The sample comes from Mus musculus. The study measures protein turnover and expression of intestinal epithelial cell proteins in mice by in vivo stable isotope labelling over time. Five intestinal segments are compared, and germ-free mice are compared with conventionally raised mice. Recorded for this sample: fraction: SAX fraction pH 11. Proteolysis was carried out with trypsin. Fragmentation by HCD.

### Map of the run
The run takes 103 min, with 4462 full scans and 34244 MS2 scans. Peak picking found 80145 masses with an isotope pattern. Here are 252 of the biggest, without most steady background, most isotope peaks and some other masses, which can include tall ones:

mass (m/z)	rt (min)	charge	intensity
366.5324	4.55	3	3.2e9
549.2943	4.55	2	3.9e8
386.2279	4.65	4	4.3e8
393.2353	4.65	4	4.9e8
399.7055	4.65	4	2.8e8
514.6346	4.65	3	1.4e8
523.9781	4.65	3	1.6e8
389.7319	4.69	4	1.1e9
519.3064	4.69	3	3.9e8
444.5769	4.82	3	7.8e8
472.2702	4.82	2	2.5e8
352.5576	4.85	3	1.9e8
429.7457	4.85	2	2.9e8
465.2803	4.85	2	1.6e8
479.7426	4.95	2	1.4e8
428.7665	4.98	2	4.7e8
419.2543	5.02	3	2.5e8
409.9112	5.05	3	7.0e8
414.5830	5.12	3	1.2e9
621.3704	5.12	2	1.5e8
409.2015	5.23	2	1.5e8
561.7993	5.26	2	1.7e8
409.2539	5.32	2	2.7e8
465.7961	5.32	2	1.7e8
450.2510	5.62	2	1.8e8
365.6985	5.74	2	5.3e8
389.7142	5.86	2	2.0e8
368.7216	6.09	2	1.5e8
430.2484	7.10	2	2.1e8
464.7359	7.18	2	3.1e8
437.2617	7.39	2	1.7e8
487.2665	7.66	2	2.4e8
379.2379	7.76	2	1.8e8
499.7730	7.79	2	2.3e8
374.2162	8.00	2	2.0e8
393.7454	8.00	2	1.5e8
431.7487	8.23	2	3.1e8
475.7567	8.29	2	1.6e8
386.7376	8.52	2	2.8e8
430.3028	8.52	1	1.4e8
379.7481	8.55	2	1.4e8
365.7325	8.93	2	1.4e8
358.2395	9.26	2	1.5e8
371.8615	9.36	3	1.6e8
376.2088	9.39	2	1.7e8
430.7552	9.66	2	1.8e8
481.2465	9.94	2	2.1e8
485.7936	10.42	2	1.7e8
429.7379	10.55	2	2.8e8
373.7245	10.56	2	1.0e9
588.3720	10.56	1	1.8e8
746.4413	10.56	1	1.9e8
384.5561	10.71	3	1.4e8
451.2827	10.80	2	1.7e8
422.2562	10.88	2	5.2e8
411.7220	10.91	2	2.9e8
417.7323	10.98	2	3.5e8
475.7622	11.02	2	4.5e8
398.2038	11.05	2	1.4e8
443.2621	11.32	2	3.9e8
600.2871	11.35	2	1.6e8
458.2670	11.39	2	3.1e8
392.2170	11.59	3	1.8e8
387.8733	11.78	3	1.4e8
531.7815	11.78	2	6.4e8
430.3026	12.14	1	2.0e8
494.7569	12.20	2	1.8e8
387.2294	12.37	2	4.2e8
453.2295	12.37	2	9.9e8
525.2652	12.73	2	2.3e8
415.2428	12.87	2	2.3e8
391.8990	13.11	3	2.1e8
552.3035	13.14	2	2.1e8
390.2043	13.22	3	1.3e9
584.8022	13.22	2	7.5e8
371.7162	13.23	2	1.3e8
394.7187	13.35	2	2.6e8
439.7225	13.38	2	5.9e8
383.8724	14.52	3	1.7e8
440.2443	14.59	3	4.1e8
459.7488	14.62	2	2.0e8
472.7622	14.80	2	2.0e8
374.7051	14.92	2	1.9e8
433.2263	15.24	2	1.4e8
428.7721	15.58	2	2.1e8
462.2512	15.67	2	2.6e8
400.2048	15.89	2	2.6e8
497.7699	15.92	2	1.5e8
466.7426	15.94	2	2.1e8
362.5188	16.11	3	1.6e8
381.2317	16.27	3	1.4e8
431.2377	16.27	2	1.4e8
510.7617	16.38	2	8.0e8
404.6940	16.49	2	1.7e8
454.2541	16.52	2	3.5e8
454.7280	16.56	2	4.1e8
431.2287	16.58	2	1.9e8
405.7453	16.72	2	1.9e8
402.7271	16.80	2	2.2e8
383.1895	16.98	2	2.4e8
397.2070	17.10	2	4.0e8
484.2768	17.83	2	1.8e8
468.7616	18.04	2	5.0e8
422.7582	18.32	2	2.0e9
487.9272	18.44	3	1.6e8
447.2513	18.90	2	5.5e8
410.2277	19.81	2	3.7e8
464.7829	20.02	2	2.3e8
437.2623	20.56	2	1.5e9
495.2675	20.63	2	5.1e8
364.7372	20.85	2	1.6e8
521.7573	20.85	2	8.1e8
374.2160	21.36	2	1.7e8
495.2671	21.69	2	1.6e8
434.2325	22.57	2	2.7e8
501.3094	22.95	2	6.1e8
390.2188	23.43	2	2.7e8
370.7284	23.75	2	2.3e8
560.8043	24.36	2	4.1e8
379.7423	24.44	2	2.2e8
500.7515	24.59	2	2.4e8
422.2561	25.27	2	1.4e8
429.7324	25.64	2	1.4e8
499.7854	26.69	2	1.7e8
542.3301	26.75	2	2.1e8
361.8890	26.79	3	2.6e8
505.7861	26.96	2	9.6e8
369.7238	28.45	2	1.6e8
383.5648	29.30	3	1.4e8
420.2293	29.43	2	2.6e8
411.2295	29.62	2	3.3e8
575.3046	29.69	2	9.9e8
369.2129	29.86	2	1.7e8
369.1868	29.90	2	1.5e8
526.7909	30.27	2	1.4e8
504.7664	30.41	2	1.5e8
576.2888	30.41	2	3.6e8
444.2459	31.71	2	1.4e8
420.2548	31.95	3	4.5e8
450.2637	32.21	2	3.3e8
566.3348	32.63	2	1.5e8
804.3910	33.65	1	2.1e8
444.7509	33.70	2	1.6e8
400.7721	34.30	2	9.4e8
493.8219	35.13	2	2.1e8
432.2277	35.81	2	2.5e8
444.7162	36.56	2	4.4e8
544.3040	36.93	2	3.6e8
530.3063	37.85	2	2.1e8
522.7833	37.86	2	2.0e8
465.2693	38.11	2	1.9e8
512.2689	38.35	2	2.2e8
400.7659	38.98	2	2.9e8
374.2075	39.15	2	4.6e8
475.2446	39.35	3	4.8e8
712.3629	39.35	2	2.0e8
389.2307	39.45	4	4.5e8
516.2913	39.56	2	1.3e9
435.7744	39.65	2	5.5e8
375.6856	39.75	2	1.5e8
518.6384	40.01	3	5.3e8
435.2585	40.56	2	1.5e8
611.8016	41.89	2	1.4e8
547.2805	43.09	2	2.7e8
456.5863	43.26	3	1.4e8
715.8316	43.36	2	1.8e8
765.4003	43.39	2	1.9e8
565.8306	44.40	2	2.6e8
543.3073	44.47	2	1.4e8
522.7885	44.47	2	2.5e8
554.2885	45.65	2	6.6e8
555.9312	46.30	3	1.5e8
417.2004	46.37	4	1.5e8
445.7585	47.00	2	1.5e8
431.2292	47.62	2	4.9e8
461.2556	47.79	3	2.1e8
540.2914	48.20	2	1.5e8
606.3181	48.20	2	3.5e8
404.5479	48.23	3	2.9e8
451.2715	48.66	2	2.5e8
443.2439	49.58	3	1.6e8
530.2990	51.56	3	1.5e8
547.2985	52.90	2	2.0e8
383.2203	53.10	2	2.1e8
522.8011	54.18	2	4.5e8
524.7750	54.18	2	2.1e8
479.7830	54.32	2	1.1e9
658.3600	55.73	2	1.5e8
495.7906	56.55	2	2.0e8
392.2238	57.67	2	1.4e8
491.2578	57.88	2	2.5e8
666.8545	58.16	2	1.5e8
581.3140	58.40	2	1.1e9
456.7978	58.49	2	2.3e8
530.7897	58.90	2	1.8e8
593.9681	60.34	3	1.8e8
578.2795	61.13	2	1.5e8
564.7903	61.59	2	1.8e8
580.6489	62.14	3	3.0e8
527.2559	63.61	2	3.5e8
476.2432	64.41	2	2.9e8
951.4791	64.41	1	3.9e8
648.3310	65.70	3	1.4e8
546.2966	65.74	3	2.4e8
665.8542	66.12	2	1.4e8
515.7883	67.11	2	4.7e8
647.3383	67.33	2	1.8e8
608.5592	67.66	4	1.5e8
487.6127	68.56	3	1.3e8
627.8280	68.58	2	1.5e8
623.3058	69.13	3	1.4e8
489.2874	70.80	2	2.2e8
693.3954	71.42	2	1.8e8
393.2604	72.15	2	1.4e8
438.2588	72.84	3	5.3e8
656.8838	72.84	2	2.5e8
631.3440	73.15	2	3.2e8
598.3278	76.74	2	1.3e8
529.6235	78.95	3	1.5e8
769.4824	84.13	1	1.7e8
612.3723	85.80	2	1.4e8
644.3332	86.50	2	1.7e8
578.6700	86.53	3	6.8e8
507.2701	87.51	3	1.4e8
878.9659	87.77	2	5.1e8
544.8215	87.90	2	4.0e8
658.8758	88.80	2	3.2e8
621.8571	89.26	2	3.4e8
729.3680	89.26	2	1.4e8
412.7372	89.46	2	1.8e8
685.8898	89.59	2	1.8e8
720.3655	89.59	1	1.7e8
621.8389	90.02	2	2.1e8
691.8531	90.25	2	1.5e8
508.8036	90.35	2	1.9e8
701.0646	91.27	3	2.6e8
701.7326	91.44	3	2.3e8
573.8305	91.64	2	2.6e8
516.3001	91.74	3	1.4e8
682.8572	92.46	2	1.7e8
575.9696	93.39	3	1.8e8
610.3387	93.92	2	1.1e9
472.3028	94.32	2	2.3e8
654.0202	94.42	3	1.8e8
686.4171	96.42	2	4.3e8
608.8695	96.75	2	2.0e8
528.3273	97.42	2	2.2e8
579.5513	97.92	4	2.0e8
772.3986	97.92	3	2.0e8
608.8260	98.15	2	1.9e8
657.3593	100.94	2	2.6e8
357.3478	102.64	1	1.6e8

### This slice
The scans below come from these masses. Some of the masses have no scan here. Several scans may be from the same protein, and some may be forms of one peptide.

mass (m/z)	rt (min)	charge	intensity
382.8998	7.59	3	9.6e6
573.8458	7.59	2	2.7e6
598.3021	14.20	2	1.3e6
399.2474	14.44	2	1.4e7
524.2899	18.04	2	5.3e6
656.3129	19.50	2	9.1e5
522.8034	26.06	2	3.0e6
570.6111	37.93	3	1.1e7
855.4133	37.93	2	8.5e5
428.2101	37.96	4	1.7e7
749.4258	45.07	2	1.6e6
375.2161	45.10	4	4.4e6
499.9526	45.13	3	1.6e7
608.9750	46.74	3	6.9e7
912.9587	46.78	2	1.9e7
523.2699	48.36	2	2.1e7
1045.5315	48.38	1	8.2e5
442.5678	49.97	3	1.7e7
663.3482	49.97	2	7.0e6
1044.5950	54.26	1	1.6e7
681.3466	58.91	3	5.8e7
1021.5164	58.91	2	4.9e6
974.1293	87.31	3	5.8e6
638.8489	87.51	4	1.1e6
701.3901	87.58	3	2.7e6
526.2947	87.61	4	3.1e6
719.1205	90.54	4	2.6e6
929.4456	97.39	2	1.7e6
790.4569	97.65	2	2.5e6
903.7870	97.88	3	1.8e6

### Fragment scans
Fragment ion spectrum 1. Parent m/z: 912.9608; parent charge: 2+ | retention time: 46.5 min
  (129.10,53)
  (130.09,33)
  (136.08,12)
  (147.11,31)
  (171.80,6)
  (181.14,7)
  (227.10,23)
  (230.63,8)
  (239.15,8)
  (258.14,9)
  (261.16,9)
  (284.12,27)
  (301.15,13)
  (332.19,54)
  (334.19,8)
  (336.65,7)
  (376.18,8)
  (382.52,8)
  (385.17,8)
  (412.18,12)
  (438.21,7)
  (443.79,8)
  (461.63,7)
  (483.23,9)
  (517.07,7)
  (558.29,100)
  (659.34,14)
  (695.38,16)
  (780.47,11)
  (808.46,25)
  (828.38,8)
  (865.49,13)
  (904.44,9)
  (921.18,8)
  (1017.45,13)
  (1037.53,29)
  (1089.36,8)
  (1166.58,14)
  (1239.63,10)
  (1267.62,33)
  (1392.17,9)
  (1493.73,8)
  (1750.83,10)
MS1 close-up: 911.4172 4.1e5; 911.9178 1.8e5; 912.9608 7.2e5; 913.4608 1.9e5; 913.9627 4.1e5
Ion assignments: 147.11 y1 +K, 332.19 y3 +GQ, 558.29 y5 +PE, 659.34 y6 +T, 1017.45 y10, 483.23 b4, 695.38 b6 +VL, 808.46 b7 +I, 865.49 b8 +G, 1037.53 b10 +GD, 1166.58 b11 +E, 1267.62 b12 +T, 1493.73 b14 +PE, 129.10 y1-H2O, 130.09 y1-NH3, 258.14 y2-NH3, 780.47 a7, 1239.63 a12, 904.44 precursor-NH3^2, 227.10 int(PE), 284.12 int(PEG), 385.17 int(TPEG), 412.18 int(PEGQ)
Possible identities: {"NPDRVLIGGDETPEGQK": 0.99}
From: UDP-glucose 6-dehydrogenase (Ugdh, O70475)

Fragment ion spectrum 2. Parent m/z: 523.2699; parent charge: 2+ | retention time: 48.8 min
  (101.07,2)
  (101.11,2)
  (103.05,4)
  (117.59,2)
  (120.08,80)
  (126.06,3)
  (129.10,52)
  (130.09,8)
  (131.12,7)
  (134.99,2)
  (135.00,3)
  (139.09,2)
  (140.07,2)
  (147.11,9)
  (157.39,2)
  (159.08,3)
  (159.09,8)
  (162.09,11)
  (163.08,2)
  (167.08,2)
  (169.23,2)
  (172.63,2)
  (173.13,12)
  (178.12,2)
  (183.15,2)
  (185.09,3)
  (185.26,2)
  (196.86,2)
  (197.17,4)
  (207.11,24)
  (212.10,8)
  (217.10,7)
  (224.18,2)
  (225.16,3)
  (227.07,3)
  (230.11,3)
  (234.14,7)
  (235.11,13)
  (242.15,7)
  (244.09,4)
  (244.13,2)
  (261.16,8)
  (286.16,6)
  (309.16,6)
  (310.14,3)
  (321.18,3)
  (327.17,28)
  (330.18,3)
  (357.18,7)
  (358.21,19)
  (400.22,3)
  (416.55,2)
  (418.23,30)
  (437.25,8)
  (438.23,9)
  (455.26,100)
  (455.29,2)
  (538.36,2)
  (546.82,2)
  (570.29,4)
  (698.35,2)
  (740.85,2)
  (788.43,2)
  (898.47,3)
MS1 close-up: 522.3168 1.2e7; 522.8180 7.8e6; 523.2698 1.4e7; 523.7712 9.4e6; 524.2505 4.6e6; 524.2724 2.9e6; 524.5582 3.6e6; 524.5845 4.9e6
Ion assignments: 147.11 y1 +K, 261.16 y2 +N, 358.21 y3 +P, 455.26 y4 +P, 570.29 y5 +D, 698.35 y6 +Q, 898.47 y8 +SL, 235.11 b2 +FS, 129.10 y1-H2O, 130.09 y1-NH3, 244.13 y2-NH3, 437.25 y4-H2O, 438.23 y4-NH3, 217.10 b2-H2O, 330.18 b3-H2O, 207.11 a2, 212.10 int(PN), 242.15 int(LQ), 244.09 int(QD), 309.16 int(PPN), 310.14 int(DPP), 357.18 int(LQD), 101.07 immonium Q, 101.11 immonium K, 120.08 immonium F
Possible identities: {"FSLQDPPNK": 0.99}
From: UDP-glucose 6-dehydrogenase (Ugdh, O70475)

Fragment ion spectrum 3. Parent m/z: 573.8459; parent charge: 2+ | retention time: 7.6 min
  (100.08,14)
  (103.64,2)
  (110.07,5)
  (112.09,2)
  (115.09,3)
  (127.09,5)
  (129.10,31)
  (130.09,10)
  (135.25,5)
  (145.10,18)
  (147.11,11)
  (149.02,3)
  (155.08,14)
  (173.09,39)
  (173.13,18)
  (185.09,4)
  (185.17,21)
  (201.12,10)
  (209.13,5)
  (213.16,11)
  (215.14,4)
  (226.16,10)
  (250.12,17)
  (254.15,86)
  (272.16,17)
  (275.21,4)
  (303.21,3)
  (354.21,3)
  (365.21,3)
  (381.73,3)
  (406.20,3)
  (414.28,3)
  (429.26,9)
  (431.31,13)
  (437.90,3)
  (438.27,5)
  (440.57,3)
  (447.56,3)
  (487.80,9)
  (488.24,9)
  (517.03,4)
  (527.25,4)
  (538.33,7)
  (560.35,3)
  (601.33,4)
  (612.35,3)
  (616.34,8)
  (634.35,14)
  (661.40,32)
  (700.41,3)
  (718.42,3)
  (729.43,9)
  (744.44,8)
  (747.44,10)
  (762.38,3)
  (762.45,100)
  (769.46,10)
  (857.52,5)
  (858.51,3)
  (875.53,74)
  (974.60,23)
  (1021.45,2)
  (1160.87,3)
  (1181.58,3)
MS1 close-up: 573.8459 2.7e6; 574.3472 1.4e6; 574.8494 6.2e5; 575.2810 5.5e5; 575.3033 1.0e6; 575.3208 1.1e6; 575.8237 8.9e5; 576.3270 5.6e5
Ion assignments: 147.11 y1 +K, 275.21 y2 +K, 431.31 y3 +R, 560.35 y4 +E, 661.40 y5 +T, 762.45 y6 +T, 381.73 y6^2, 875.53 y7 +L, 438.27 y7^2, 974.60 y8 +V, 487.80 y8^2, 538.33 y9^2 +T, 173.09 b2 +AT, 272.16 b3 +V, 129.10 y1-H2O, 130.09 y1-NH3, 414.28 y3-NH3, 744.44 y6-H2O, 857.52 y7-H2O, 858.51 y7-NH3, 429.26 y7-H2O^2, 155.08 b2-H2O, 254.15 b3-H2O, 145.10 a2, 173.13 int(TV-CO), 185.17 int(VL-CO), 201.12 int(TV), 213.16 int(VL), 215.14 int(LT), 488.24 int(TTER), 112.09 immonium R-NH3
Possible identities: {"ATVLTTERKK": 0.99}
From: Pre-mRNA-processing factor 19 (Prpf19, Q99KP6)

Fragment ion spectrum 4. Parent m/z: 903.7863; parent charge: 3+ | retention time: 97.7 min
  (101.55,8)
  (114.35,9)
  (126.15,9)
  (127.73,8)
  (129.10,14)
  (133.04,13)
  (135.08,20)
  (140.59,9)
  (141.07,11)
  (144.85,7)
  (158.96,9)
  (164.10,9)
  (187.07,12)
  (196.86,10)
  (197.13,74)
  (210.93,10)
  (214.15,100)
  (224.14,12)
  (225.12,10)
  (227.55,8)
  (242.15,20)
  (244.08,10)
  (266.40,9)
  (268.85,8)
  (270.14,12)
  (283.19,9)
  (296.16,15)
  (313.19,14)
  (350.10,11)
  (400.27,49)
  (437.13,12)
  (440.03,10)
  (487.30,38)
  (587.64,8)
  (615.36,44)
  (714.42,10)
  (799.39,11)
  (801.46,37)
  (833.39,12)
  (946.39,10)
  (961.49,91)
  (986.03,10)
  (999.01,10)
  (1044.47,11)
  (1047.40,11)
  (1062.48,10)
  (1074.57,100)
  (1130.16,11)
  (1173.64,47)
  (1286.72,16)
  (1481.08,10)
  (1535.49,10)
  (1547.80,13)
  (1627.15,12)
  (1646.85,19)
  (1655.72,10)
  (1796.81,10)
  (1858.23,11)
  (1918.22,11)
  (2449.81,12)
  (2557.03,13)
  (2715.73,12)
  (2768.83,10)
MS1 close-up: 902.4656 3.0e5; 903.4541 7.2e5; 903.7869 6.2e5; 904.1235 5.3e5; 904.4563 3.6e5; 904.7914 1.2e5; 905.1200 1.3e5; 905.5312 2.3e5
Ion assignments: 400.27 y3 +PRK, 487.30 y4 +S, 615.36 y5 +Q, 714.42 y6 +V, 801.46 y7 +S, 961.49 y8 +C[Carbamidomethyl], 1074.57 y9 +L, 1173.64 y10 +V, 1286.72 y11 +L, 1547.80 y13 +C[Carbamidomethyl]T, 1646.85 y14 +V, 799.39 y21^3, 242.15 b2 +QL, 313.19 b3 +A, 1062.48 b10, 129.10 y1-H2O, 224.14 b2-H2O, 225.12 b2-NH3, 296.16 b3-NH3, 946.39 b9-NH3, 1044.47 b10-H2O, 214.15 a2, 187.07 int(AD), 350.10 int(SM[Oxidation]D), 437.13 int(DSSM[Oxidation]), 133.04 immonium C(cam)
Possible identities: {"QLADSSM[Oxidation]DVVVC[Carbamidomethyl]TLVLC[Carbamidomethyl]SVQSPRK picked at isotope +1": 0.99}
From: Thiol S-methyltransferase TMT1B (Tmt1b, Q9DD20)

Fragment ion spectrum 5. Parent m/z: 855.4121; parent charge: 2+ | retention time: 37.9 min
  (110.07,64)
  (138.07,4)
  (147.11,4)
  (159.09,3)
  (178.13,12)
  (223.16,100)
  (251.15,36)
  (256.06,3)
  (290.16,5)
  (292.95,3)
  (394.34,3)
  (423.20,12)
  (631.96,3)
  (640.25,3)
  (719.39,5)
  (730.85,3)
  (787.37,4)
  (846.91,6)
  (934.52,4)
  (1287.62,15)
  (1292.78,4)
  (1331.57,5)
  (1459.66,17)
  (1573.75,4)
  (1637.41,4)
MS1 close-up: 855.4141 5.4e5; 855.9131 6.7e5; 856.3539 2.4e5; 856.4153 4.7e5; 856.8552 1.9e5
Ion assignments: 147.11 y1 +K, 719.39 y5, 1287.62 y10, 1459.66 y12 +GD, 251.15 b2 +HI, 423.20 b4 +GD, 640.25 b6 +GC[Carbamidomethyl], 290.16 b3-H2O, 223.16 a2, 846.91 precursor-NH3^2, 110.07 immonium H, 159.09 immonium W
Possible identities: {"HIGDGC[Carbamidomethyl]HLTRETWK": 0.90}
From: Thiol S-methyltransferase TMT1B (Tmt1b, Q9DD20)

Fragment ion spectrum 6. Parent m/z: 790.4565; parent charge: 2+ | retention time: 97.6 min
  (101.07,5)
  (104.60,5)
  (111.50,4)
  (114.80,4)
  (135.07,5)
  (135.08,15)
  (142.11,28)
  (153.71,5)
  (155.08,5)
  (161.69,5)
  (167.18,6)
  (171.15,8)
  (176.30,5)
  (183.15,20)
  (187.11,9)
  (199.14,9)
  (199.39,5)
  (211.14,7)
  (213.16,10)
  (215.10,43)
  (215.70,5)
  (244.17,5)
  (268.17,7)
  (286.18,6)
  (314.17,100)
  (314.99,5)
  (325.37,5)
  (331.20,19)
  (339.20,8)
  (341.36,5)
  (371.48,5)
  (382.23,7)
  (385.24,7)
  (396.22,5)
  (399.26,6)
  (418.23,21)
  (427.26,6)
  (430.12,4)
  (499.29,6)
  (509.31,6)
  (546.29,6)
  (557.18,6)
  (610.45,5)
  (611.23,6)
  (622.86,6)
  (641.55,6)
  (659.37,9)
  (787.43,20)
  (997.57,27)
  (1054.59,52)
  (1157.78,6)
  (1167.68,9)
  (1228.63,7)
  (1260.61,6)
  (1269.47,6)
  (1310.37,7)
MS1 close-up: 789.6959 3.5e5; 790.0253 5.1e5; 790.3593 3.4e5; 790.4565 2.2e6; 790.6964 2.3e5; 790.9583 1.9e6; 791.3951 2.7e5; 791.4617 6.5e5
Ion assignments: 331.20 y3 +PSK, 418.23 y4 +S, 546.29 y5 +Q, 659.37 y6 +L, 787.43 y7 +Q, 997.57 y9 +PI, 499.29 y9^2, 1054.59 y10 +G, 1167.68 y11 +L, 215.10 b2 +VD, 314.17 b3 +V, 187.11 a2, 286.18 a3, 155.08 int(GP), 171.15 int(VV-CO), 183.15 int(PI-CO), 199.14 int(VV), 211.14 int(PI), 213.16 int(VL), 268.17 int(LGP), 339.20 int(PIQ), 396.22 int(GPIQ), 427.26 int(DVVL), 101.07 immonium Q
Possible identities: {"VDVVLGPIQLQSPSK": 0.99}
From: Scavenger receptor cysteine-rich domain-containing protein DMBT1 (Dmbt1, Q60997)

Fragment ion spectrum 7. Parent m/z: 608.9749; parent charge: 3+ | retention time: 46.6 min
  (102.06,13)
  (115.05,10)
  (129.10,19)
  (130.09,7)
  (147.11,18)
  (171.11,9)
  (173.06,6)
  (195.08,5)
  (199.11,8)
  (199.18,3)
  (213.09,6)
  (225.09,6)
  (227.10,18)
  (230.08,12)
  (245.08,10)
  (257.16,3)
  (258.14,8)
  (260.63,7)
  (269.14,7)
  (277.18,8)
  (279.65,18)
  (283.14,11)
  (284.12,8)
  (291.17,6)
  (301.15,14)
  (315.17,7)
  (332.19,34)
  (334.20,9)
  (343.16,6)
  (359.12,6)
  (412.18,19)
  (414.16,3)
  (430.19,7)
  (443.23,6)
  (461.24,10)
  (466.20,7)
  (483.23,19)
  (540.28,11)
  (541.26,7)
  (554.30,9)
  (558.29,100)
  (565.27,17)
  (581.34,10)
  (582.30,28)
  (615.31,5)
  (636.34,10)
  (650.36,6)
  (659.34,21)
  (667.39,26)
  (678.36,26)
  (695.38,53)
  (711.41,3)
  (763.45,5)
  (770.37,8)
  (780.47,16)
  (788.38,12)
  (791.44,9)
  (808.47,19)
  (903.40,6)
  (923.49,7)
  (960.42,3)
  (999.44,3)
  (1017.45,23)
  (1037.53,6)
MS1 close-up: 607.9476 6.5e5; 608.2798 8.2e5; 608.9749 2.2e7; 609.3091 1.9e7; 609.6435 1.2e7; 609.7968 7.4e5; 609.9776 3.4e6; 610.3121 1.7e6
The same neutral mass as scan 1, at another charge and at about the same time. The peaks in common include that scan's b6, b7, b10, y1, y3, y5, y6 and y10.
Ion assignments: 147.11 y1 +K, 332.19 y3 +GQ, 461.24 y4 +E, 558.29 y5 +P, 279.65 y5^2, 659.34 y6 +T, 788.38 y7 +E, 903.40 y8 +D, 960.42 y9 +G, 1017.45 y10 +G, 483.23 b4, 582.30 b5 +V, 695.38 b6 +L, 808.47 b7 +I, 1037.53 b10 +GGD, 129.10 y1-H2O, 130.09 y1-NH3, 257.16 y2-H2O, 258.14 y2-NH3, 315.17 y3-NH3, 443.23 y4-H2O, 540.28 y5-H2O, 541.26 y5-NH3, 770.37 y7-H2O, 999.44 y10-H2O, 195.08 b2-NH3, 466.20 b4-NH3, 565.27 b5-NH3, 283.14 b5-NH3^2, 678.36 b6-NH3, 791.44 b7-NH3, 554.30 a5, 667.39 a6, 780.47 a7, 115.05 int(GG), 171.11 int(IG), 173.06 int(GD), 199.11 int(TP), 213.09 int(PD), 227.10 int(PE), 230.08 int(GGD), 245.08 int(DE), 284.12 int(PEG), 343.16 int(IGGD), 359.12 int(GGDE), 412.18 int(PEGQ), 581.34 int(PDRVL), 102.06 immonium E
Possible identities: {"NPDRVLIGGDETPEGQK": 0.99}
From: UDP-glucose 6-dehydrogenase (Ugdh, O70475)

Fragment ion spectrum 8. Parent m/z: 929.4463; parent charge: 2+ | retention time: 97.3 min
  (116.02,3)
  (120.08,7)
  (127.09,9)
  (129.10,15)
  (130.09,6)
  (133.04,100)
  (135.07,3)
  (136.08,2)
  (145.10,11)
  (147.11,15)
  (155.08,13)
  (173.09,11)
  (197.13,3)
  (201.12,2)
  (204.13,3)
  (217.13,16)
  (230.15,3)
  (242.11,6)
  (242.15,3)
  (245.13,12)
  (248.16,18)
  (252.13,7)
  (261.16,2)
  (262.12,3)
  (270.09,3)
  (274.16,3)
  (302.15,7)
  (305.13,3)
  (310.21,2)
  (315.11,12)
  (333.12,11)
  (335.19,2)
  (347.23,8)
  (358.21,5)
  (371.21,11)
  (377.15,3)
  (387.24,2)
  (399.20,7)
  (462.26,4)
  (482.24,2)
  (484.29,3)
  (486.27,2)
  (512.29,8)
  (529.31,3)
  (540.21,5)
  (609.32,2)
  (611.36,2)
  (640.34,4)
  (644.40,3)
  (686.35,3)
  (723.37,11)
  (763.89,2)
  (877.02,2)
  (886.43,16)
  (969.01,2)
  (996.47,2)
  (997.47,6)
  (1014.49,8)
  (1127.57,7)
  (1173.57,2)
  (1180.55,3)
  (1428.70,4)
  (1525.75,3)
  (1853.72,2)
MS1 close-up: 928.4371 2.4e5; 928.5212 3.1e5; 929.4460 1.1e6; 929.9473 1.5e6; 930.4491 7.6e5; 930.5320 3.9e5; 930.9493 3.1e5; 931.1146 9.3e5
Ion assignments: 147.11 y1 +K, 248.16 y2 +T, 347.23 y3 +V, 462.26 y4 +D, 609.32 y5 +F, 723.37 y6 +N, 886.43 y7 +Y, 1014.49 y8 +Q, 1127.57 y9 +L, 686.35 y11^2 +PF, 173.09 b2 +TA, 333.12 b3 +C[Carbamidomethyl], 129.10 y1-H2O, 130.09 y1-NH3, 230.15 y2-H2O, 996.47 y8-H2O, 997.47 y8-NH3, 155.08 b2-H2O, 315.11 b3-H2O, 145.10 a2, 305.13 a3, 201.12 int(VT), 217.13 int(PF-CO), 242.15 int(LQ), 245.13 int(PF), 252.13 int(PGP), 261.16 int(FL), 262.12 int(NF), 302.15 int(GPF), 358.21 int(PFL), 377.15 int(NFD), 399.20 int(PGPF), 486.27 int(PFLQ), 512.29 int(PGPFL), 540.21 int(YNFD), 640.34 int(PGPFLQ), 120.08 immonium F, 133.04 immonium C(cam), 136.08 immonium Y
Possible identities: {"TAC[Carbamidomethyl]PGPFLQYNFDVTK": 0.99}
From: Acetyl-coenzyme A synthetase, cytoplasmic (Acss2, Q9QXG4)

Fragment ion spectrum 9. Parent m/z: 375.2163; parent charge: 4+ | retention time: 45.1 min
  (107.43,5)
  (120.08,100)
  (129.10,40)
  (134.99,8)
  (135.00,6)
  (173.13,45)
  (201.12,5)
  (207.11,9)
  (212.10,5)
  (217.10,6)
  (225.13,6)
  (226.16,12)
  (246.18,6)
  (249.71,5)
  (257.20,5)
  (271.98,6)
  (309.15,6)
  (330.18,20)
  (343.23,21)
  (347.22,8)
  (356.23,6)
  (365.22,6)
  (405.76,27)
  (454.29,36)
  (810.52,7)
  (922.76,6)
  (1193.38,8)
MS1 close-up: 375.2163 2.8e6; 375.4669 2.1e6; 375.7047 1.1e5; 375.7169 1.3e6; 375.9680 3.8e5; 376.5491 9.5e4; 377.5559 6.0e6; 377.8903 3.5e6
Ion assignments: 246.18 y2 +KV, 343.23 y3 +P, 810.52 y7, 405.76 y7^2, 454.29 y8^2 +P, 217.10 b2-H2O, 330.18 b3-H2O, 207.11 a2, 173.13 int(SL-CO), 201.12 int(SL), 212.10 int(PN), 226.16 int(KP), 257.20 int(KK), 309.15 int(PPN), 120.08 immonium F
Possible identities: {"FSLQDPPNKKPKV": 0.90}
From: UDP-glucose 6-dehydrogenase (Ugdh, O70475)

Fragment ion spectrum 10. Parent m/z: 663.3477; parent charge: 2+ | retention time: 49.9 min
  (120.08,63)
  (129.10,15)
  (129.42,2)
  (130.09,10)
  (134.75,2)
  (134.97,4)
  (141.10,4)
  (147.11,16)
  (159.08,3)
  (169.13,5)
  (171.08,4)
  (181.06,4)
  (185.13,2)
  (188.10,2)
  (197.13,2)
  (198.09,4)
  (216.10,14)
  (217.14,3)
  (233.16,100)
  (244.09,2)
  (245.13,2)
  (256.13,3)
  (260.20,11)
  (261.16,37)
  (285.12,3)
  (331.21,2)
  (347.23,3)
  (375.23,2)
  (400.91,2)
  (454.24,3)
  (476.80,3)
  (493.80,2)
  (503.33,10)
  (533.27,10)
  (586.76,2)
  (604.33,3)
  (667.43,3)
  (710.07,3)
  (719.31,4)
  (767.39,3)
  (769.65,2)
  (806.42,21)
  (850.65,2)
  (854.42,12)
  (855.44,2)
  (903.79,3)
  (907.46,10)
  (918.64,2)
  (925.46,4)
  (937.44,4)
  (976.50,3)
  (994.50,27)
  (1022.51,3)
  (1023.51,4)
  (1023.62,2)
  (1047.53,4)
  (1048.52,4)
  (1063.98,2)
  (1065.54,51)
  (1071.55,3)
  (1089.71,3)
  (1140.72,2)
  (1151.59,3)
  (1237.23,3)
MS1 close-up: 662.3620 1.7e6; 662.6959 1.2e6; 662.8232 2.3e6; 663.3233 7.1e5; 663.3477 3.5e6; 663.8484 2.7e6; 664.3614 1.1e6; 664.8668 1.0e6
Ion assignments: 147.11 y1 +K, 260.20 y2 +L, 347.23 y3 +S, 503.33 y4 +R, 806.42 y7 +GMD, 907.46 y8 +T, 454.24 y8^2, 994.50 y9 +S, 1065.54 y10 +A, 533.27 y10^2, 261.16 b2 +FI, 129.10 y1-H2O, 130.09 y1-NH3, 976.50 y9-H2O, 1047.53 y10-H2O, 233.16 a2, 159.08 int(AS), 185.13 int(IA), 120.08 immonium F
Possible identities: {"FIASTGMDRSLK": 0.99}
From: Pre-mRNA-processing factor 19 (Prpf19, Q99KP6)
Further peaks fit a co-eluting peptide: QSSPASYTNELK/2 at m/z 662.82, with 216.10 b2, 604.33 y5, 767.39 y6, 854.42 y7, 925.46 y8, 1022.51 y9

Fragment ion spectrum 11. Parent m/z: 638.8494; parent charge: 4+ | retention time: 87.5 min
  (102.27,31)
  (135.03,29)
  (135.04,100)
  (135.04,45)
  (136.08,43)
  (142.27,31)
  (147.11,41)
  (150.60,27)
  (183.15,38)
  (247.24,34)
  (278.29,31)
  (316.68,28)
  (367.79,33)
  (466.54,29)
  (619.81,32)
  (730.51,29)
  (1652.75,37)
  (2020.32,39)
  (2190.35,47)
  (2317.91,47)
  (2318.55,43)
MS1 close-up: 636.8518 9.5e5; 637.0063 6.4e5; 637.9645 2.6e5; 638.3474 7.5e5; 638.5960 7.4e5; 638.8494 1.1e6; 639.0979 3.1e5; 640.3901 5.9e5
Ion assignments: none
Possible identities: no reliable match

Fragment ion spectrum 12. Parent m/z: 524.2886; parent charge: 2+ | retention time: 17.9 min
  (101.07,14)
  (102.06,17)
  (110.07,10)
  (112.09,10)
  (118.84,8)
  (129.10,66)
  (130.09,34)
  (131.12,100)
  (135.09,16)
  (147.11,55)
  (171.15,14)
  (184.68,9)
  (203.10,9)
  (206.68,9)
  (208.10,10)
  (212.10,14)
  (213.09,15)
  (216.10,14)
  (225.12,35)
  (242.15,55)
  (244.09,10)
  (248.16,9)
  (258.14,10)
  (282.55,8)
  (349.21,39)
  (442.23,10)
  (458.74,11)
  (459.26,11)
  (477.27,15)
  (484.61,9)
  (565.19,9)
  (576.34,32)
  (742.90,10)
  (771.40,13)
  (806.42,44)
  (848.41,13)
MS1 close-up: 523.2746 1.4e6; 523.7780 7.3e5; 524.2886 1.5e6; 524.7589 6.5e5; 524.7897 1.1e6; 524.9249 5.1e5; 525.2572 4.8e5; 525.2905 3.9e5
Ion assignments: 147.11 y1 +K, 248.16 y2 +T, 349.21 y3 +T, 477.27 y4 +Q, 576.34 y5 +V, 806.42 y7 +TE, 242.15 b2 +LQ, 129.10 y1-H2O, 130.09 y1-NH3, 459.26 y4-H2O, 458.74 y8-H2O^2, 225.12 b2-NH3, 203.10 int(TT), 101.07 immonium Q, 102.06 immonium E
Possible identities: {"LQTEVQTTK": 0.99}
From: Uveal autoantigen with coiled-coil domains and ankyrin repeats (Uaca, Q8CGB3)

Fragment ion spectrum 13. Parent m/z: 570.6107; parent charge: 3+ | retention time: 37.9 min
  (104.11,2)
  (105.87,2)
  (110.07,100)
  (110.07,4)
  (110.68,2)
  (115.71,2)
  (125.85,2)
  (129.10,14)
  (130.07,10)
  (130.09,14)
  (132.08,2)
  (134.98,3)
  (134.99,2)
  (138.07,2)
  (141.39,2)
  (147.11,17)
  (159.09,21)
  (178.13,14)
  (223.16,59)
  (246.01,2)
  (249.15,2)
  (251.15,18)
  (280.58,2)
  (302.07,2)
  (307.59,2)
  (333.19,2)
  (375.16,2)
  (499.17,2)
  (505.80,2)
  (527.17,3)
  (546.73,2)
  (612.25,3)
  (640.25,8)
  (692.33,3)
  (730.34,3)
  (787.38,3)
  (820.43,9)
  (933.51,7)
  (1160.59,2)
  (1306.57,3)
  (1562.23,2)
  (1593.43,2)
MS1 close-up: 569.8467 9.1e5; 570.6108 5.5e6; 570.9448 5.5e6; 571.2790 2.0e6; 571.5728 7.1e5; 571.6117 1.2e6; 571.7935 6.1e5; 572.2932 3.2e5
Same neutral mass as scan 5, at another charge and at about the same time. Recurring here: scan 5's b2, b6 and y1.
Ion assignments: 147.11 y1 +K, 333.19 y2 +W, 820.43 y6, 933.51 y7 +L, 730.34 y12^2, 251.15 b2 +HI, 640.25 b6, 129.10 y1-H2O, 130.09 y1-NH3, 223.16 a2, 612.25 a6, 110.07 immonium H, 159.09 immonium W
Possible identities: {"HIGDGC[Carbamidomethyl]HLTRETWK": 0.90}
From: Thiol S-methyltransferase TMT1B (Tmt1b, Q9DD20)

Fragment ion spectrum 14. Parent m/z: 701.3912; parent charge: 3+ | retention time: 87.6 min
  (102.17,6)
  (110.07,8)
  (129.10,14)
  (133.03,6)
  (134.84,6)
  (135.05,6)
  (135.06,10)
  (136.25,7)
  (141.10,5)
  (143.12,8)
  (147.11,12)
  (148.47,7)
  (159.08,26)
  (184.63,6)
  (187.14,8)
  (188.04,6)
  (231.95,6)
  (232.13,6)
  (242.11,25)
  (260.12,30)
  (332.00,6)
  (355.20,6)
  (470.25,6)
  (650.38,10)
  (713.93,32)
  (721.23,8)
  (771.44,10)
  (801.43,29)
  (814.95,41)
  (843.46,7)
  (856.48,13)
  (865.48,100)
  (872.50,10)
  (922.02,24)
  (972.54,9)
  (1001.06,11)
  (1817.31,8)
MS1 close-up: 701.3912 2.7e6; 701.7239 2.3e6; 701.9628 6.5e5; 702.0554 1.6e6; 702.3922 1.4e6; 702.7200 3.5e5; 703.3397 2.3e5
Ion assignments: 147.11 y1 +K, 872.50 y9, 713.93 y14^2, 771.44 y15^2 +D, 814.95 y16^2 +S, 865.48 y17^2 +T, 922.02 y18^2 +L, 972.54 y19^2 +T, 1001.06 y20^2 +G, 159.08 b2 +TG, 260.12 b3 +T, 129.10 y1-H2O, 856.48 y17-H2O^2, 242.11 b3-H2O, 355.20 b4-H2O, 232.13 a3
Possible identities: {"TGTLTSDSLVVRGVAGLRDGK": 0.90}
From: Endoplasmic reticulum transmembrane helix translocase (Atp13a1, Q9EPE9)

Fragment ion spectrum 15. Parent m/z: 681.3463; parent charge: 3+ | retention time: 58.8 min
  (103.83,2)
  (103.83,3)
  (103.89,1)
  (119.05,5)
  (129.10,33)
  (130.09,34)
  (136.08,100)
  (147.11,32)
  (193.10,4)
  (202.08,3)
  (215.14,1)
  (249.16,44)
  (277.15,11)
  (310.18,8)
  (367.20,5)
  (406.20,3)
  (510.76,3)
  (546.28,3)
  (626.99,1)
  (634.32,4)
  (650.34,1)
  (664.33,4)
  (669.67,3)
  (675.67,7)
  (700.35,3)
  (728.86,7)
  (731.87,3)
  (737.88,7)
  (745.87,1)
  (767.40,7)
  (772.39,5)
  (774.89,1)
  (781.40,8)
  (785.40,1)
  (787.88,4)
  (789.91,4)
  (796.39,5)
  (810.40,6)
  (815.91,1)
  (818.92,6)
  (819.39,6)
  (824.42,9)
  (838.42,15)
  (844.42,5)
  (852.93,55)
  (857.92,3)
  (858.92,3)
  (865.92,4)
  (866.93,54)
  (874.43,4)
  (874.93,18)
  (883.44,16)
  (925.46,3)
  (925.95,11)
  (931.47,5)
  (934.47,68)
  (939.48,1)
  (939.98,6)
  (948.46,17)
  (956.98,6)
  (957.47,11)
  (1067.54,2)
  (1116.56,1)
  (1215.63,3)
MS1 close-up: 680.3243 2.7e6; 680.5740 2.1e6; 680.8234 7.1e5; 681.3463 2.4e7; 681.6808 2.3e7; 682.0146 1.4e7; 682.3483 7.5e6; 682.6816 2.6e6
Ion assignments: 147.11 y1 +K, 310.18 y2 +Y, 367.20 y3 +G, 818.92 y14^2, 546.28 y14^3, 883.44 y15^2 +E, 939.98 y16^2 +I, 277.15 b2 +YI, 406.20 b3 +E, 510.76 b8^2, 737.88 b12^2, 781.40 b13^2 +S, 838.42 b14^2 +N, 866.93 b15^2 +G, 948.46 b16^2 +Y, 129.10 y1-H2O, 130.09 y1-NH3, 774.89 y13-NH3^2, 810.40 y14-NH3^2, 874.43 y15-H2O^2, 874.93 y15-NH3^2, 931.47 y16-NH3^2, 1116.56 b9-NH3, 1215.63 b10-NH3, 772.39 b13-H2O^2, 857.92 b15-H2O^2, 249.16 a2, 675.67 precursor-NH3^3, 202.08 int(NS), 136.08 immonium Y
Possible identities: {"YIEAC[Carbamidomethyl]ARRIVQNSNGYK": 0.99}
From: UDP-glucose 6-dehydrogenase (Ugdh, O70475)

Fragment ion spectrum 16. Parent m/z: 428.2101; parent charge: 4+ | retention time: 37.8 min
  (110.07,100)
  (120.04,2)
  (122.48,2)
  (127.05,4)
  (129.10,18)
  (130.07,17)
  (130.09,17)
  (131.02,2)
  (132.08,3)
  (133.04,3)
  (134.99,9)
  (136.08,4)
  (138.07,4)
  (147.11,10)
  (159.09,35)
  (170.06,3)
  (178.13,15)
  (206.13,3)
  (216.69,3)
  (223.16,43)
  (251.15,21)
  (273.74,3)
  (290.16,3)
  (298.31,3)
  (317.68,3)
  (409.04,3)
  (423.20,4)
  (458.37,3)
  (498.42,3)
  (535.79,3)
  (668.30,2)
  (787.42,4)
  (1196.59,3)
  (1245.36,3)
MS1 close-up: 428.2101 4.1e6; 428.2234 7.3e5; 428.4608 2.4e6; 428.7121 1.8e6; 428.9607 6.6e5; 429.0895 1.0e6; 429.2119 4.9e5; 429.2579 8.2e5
The same neutral mass as scan 5, in a different charge state and at about the same time. Recurring here: that scan's b2, b4 and y1.
Ion assignments: 147.11 y1 +K, 535.79 y8^2, 251.15 b2 +HI, 423.20 b4 +GD, 129.10 y1-H2O, 130.09 y1-NH3, 290.16 b3-H2O, 223.16 a2, 110.07 immonium H, 133.04 immonium C(cam), 159.09 immonium W
Possible identities: {"HIGDGC[Carbamidomethyl]HLTRETWK": 0.90}
From: Thiol S-methyltransferase TMT1B (Tmt1b, Q9DD20)

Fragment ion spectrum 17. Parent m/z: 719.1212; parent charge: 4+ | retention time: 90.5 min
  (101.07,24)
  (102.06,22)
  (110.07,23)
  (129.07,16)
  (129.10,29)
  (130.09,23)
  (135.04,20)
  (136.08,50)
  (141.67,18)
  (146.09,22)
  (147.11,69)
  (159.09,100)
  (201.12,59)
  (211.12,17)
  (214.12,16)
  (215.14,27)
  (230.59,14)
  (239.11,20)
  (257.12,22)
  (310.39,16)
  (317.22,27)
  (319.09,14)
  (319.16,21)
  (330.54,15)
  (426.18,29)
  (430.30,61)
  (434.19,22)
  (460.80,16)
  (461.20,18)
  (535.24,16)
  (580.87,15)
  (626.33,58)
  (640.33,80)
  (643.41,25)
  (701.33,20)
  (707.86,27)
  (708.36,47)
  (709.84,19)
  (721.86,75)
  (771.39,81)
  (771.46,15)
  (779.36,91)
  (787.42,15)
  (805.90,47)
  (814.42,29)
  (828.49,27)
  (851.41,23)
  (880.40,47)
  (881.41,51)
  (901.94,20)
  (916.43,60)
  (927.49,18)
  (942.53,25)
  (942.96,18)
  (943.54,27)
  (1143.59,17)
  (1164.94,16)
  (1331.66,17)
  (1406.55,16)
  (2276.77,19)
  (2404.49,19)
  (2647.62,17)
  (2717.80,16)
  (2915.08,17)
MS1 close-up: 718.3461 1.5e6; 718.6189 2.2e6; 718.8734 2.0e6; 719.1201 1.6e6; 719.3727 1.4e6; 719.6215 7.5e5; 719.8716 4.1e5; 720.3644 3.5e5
Ion assignments: 147.11 y1 +K, 317.22 y3 +GL, 430.30 y4 +I, 643.41 y6 +NV, 771.46 y7 +Q, 828.49 y8 +G, 942.53 y9 +N, 701.33 b8, 814.42 b9 +L, 927.49 b10 +L, 640.33 b13^2 +TNH, 721.86 b14^2 +Y, 771.39 b15^2 +V, 851.41 b16^2 +C[Carbamidomethyl], 129.10 y1-H2O, 130.09 y1-NH3, 257.12 b6-NH3^2, 101.07 immonium Q, 102.06 immonium E, 110.07 immonium H, 136.08 immonium Y, 943.54 y9 M+1
Possible identities: {"GSSAARNGLLTNHYVC[Carbamidomethyl]EVNGQNVIGLK picked at isotope +2": 0.98}
From: Syntenin-2 (Sdcbp2, Q99JZ0)

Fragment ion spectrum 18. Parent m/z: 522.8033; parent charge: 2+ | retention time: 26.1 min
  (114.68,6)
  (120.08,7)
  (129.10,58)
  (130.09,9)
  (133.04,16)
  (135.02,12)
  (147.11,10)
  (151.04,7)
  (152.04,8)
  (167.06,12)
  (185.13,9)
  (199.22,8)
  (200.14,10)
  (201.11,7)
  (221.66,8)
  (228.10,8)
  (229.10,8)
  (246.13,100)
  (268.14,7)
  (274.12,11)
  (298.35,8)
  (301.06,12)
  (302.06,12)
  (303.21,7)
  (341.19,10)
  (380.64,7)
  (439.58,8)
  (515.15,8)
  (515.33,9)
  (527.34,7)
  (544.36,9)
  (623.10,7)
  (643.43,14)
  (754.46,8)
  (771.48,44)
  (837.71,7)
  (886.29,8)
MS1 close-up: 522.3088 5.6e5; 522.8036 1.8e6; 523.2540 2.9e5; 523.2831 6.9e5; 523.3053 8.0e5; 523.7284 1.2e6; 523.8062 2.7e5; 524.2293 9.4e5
Ion assignments: 147.11 y1 +K, 303.21 y2 +R, 544.36 y4 +LQ, 643.43 y5 +V, 771.48 y6 +Q, 274.12 b2 +C[Carbamidomethyl]L, 129.10 y1-H2O, 130.09 y1-NH3, 527.34 y4-NH3, 754.46 y6-NH3, 133.04 a1, 246.13 a2
Possible identities: {"C[Carbamidomethyl]LQVLQRK": 0.99}
From: Thiamine pyrophosphokinase 1 (Tpk1, Q9R0M5)

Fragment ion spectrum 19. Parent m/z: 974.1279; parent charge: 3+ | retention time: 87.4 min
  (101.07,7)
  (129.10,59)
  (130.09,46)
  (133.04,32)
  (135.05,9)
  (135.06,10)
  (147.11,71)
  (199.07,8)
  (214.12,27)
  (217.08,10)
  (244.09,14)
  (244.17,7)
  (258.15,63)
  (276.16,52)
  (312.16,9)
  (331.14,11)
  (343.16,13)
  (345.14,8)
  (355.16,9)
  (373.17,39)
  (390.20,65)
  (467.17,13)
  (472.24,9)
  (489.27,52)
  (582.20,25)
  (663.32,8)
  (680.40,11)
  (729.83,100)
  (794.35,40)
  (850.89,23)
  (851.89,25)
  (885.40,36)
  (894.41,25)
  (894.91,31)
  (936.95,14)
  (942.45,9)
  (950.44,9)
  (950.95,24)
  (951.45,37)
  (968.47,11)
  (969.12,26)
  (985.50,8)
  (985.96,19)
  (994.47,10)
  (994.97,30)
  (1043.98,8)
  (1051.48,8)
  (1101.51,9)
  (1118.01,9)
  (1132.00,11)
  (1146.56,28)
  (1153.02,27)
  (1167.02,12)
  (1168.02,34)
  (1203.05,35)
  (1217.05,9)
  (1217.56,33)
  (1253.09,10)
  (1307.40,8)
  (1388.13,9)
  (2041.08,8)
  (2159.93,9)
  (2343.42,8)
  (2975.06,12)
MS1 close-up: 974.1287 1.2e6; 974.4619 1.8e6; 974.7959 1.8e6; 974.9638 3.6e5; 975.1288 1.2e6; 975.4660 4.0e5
Ion assignments: 147.11 y1 +K, 276.16 y2 +E, 390.20 y3 +N, 489.27 y4 +V, 985.50 b9, 729.83 b13^2, 794.35 b14^2 +E, 850.89 b15^2 +L, 894.41 b16^2 +S, 950.95 b17^2 +L, 994.47 b18^2 +S, 1051.48 b19^2 +N, 1167.02 b21^2 +C[Carbamidomethyl]A, 129.10 y1-H2O, 130.09 y1-NH3, 258.15 y2-H2O, 373.17 y3-NH3, 472.24 y4-NH3, 968.47 b9-NH3, 663.32 b12-H2O^2, 885.40 b16-H2O^2, 942.45 b17-NH3^2, 985.96 b18-NH3^2, 199.07 int(TD-H2O), 214.12 int(VN), 217.08 int(TD), 244.09 int(NE), 331.14 int(MQA), 343.16 int(VNE), 101.07 immonium Q, 133.04 immonium C(cam), 894.91 b16^2 M+1, 951.45 b17^2 M+1
Possible identities: {"[Acetyl]-AGRTMQAARC[Carbamidomethyl]PTDELSLSNC[Carbamidomethyl]AVVNEK": 0.99}
From: Vesicle-fusing ATPase (Nsf, P46460)

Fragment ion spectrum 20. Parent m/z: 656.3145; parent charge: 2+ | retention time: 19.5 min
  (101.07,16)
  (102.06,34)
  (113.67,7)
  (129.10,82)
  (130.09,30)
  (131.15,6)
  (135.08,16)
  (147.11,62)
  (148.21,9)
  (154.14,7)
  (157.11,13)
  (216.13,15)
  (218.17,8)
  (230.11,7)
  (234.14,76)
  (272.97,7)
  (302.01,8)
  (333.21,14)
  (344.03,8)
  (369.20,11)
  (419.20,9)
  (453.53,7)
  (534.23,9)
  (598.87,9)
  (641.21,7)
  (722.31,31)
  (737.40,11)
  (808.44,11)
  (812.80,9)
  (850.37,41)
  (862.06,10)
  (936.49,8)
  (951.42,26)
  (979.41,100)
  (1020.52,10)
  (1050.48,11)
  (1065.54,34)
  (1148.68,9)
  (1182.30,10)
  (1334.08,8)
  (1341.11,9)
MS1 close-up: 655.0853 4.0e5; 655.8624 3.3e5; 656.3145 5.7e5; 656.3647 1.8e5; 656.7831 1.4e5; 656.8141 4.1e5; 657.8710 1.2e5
Ion assignments: 147.11 y1 +K, 234.14 y2 +S, 333.21 y3 +V, 419.20 b3 +RFD, 534.23 b4 +D, 722.31 b6 +TS, 850.37 b7 +Q, 979.41 b8 +E, 129.10 y1-H2O, 130.09 y1-NH3, 216.13 y2-H2O, 951.42 a8, 101.07 immonium Q, 102.06 immonium E
Possible identities: {"RFDDTSQEVSK": 0.99}
From: Uveal autoantigen with coiled-coil domains and ankyrin repeats (Uaca, Q8CGB3)

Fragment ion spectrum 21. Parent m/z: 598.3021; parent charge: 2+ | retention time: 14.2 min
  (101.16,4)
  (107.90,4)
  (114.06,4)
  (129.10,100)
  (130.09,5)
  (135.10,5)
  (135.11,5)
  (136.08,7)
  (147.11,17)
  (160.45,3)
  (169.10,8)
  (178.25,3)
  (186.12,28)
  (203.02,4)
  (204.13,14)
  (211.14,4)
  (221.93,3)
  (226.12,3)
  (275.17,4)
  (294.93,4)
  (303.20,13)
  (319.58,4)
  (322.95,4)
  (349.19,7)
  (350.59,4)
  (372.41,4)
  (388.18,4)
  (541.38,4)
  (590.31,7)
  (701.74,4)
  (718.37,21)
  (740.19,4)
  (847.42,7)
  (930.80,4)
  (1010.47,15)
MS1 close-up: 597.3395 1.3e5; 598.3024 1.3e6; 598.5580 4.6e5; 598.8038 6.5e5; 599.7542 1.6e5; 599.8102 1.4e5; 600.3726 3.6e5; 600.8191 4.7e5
Ion assignments: 147.11 y1 +K, 204.13 y2 +G, 303.20 y3 +V, 590.31 y6 +SAE, 718.37 y8 +GA, 847.42 y9 +E, 1010.47 y10 +Y, 186.12 b2 +GK, 349.19 b3 +Y, 129.10 y1-H2O, 130.09 y1-NH3, 169.10 b2-NH3, 136.08 immonium Y
Possible identities: {"GKYEGASAEVGK": 0.99}
From: Uveal autoantigen with coiled-coil domains and ankyrin repeats (Uaca, Q8CGB3)

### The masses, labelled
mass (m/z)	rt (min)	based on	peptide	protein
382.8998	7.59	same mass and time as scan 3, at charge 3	ATVLTTERKK	Prpf19
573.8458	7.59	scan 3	ATVLTTERKK	Prpf19
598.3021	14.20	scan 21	GKYEGASAEVGK	Uaca
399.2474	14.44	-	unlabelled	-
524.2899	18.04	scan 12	LQTEVQTTK	Uaca
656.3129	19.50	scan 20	RFDDTSQEVSK	Uaca
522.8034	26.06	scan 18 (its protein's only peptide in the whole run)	C[Carbamidomethyl]LQVLQRK	Tpk1 (rests on one peptide)
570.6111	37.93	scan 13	HIGDGC[Carbamidomethyl]HLTRETWK	Tmt1b
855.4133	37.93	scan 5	HIGDGC[Carbamidomethyl]HLTRETWK	Tmt1b
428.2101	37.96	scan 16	HIGDGC[Carbamidomethyl]HLTRETWK	Tmt1b
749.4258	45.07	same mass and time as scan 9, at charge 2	FSLQDPPNKKPKV	Ugdh
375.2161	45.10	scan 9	FSLQDPPNKKPKV	Ugdh
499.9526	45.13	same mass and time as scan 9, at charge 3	FSLQDPPNKKPKV	Ugdh
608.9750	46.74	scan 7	NPDRVLIGGDETPEGQK	Ugdh
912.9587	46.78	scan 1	NPDRVLIGGDETPEGQK	Ugdh
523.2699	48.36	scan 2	FSLQDPPNK	Ugdh
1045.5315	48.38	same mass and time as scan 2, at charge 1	FSLQDPPNK	Ugdh
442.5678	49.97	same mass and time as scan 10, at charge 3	FIASTGMDRSLK	Prpf19
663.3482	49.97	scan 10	FIASTGMDRSLK	Prpf19
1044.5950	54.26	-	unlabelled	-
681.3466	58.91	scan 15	YIEAC[Carbamidomethyl]ARRIVQNSNGYK	Ugdh
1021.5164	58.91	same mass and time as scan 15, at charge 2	YIEAC[Carbamidomethyl]ARRIVQNSNGYK	Ugdh
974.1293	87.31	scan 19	[Acetyl]-AGRTMQAARC[Carbamidomethyl]PTDELSLSNC[Carbamidomethyl]AVVNEK	Nsf
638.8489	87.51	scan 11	unlabelled	-
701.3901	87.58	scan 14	TGTLTSDSLVVRGVAGLRDGK	Atp13a1
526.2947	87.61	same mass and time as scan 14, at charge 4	TGTLTSDSLVVRGVAGLRDGK	Atp13a1
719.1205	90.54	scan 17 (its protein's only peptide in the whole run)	GSSAARNGLLTNHYVC[Carbamidomethyl]EVNGQNVIGLK picked at isotope +2	Sdcbp2 (rests on one peptide)
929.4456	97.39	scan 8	TAC[Carbamidomethyl]PGPFLQYNFDVTK	Acss2
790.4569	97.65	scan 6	VDVVLGPIQLQSPSK	Dmbt1
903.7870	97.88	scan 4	QLADSSM[Oxidation]DVVVC[Carbamidomethyl]TLVLC[Carbamidomethyl]SVQSPRK picked at isotope +1	Tmt1b

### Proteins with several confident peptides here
- Scans 1, 2, 7, 9 and 15: 4 peptides of UDP-glucose 6-dehydrogenase (Ugdh, O70475). These scans cover residues 108-124, 174-190 and 481-493 of its 493 residues.
- Scans 3 and 10: 2 peptides of Pre-mRNA-processing factor 19 (Prpf19, Q99KP6). These scans cover residues 180-189 and 489-500 of its 504 residues.
- Scans 4, 5, 13 and 16: 2 peptides of Thiol S-methyltransferase TMT1B (Tmt1b, Q9DD20). These scans cover residues 132-155 and 197-210 of its 244 residues.
- Scans 12, 20 and 21: 3 peptides of Uveal autoantigen with coiled-coil domains and ankyrin repeats (Uaca, Q8CGB3). These scans cover residues 556-567, 891-901 and 1206-1214 of its 1411 residues.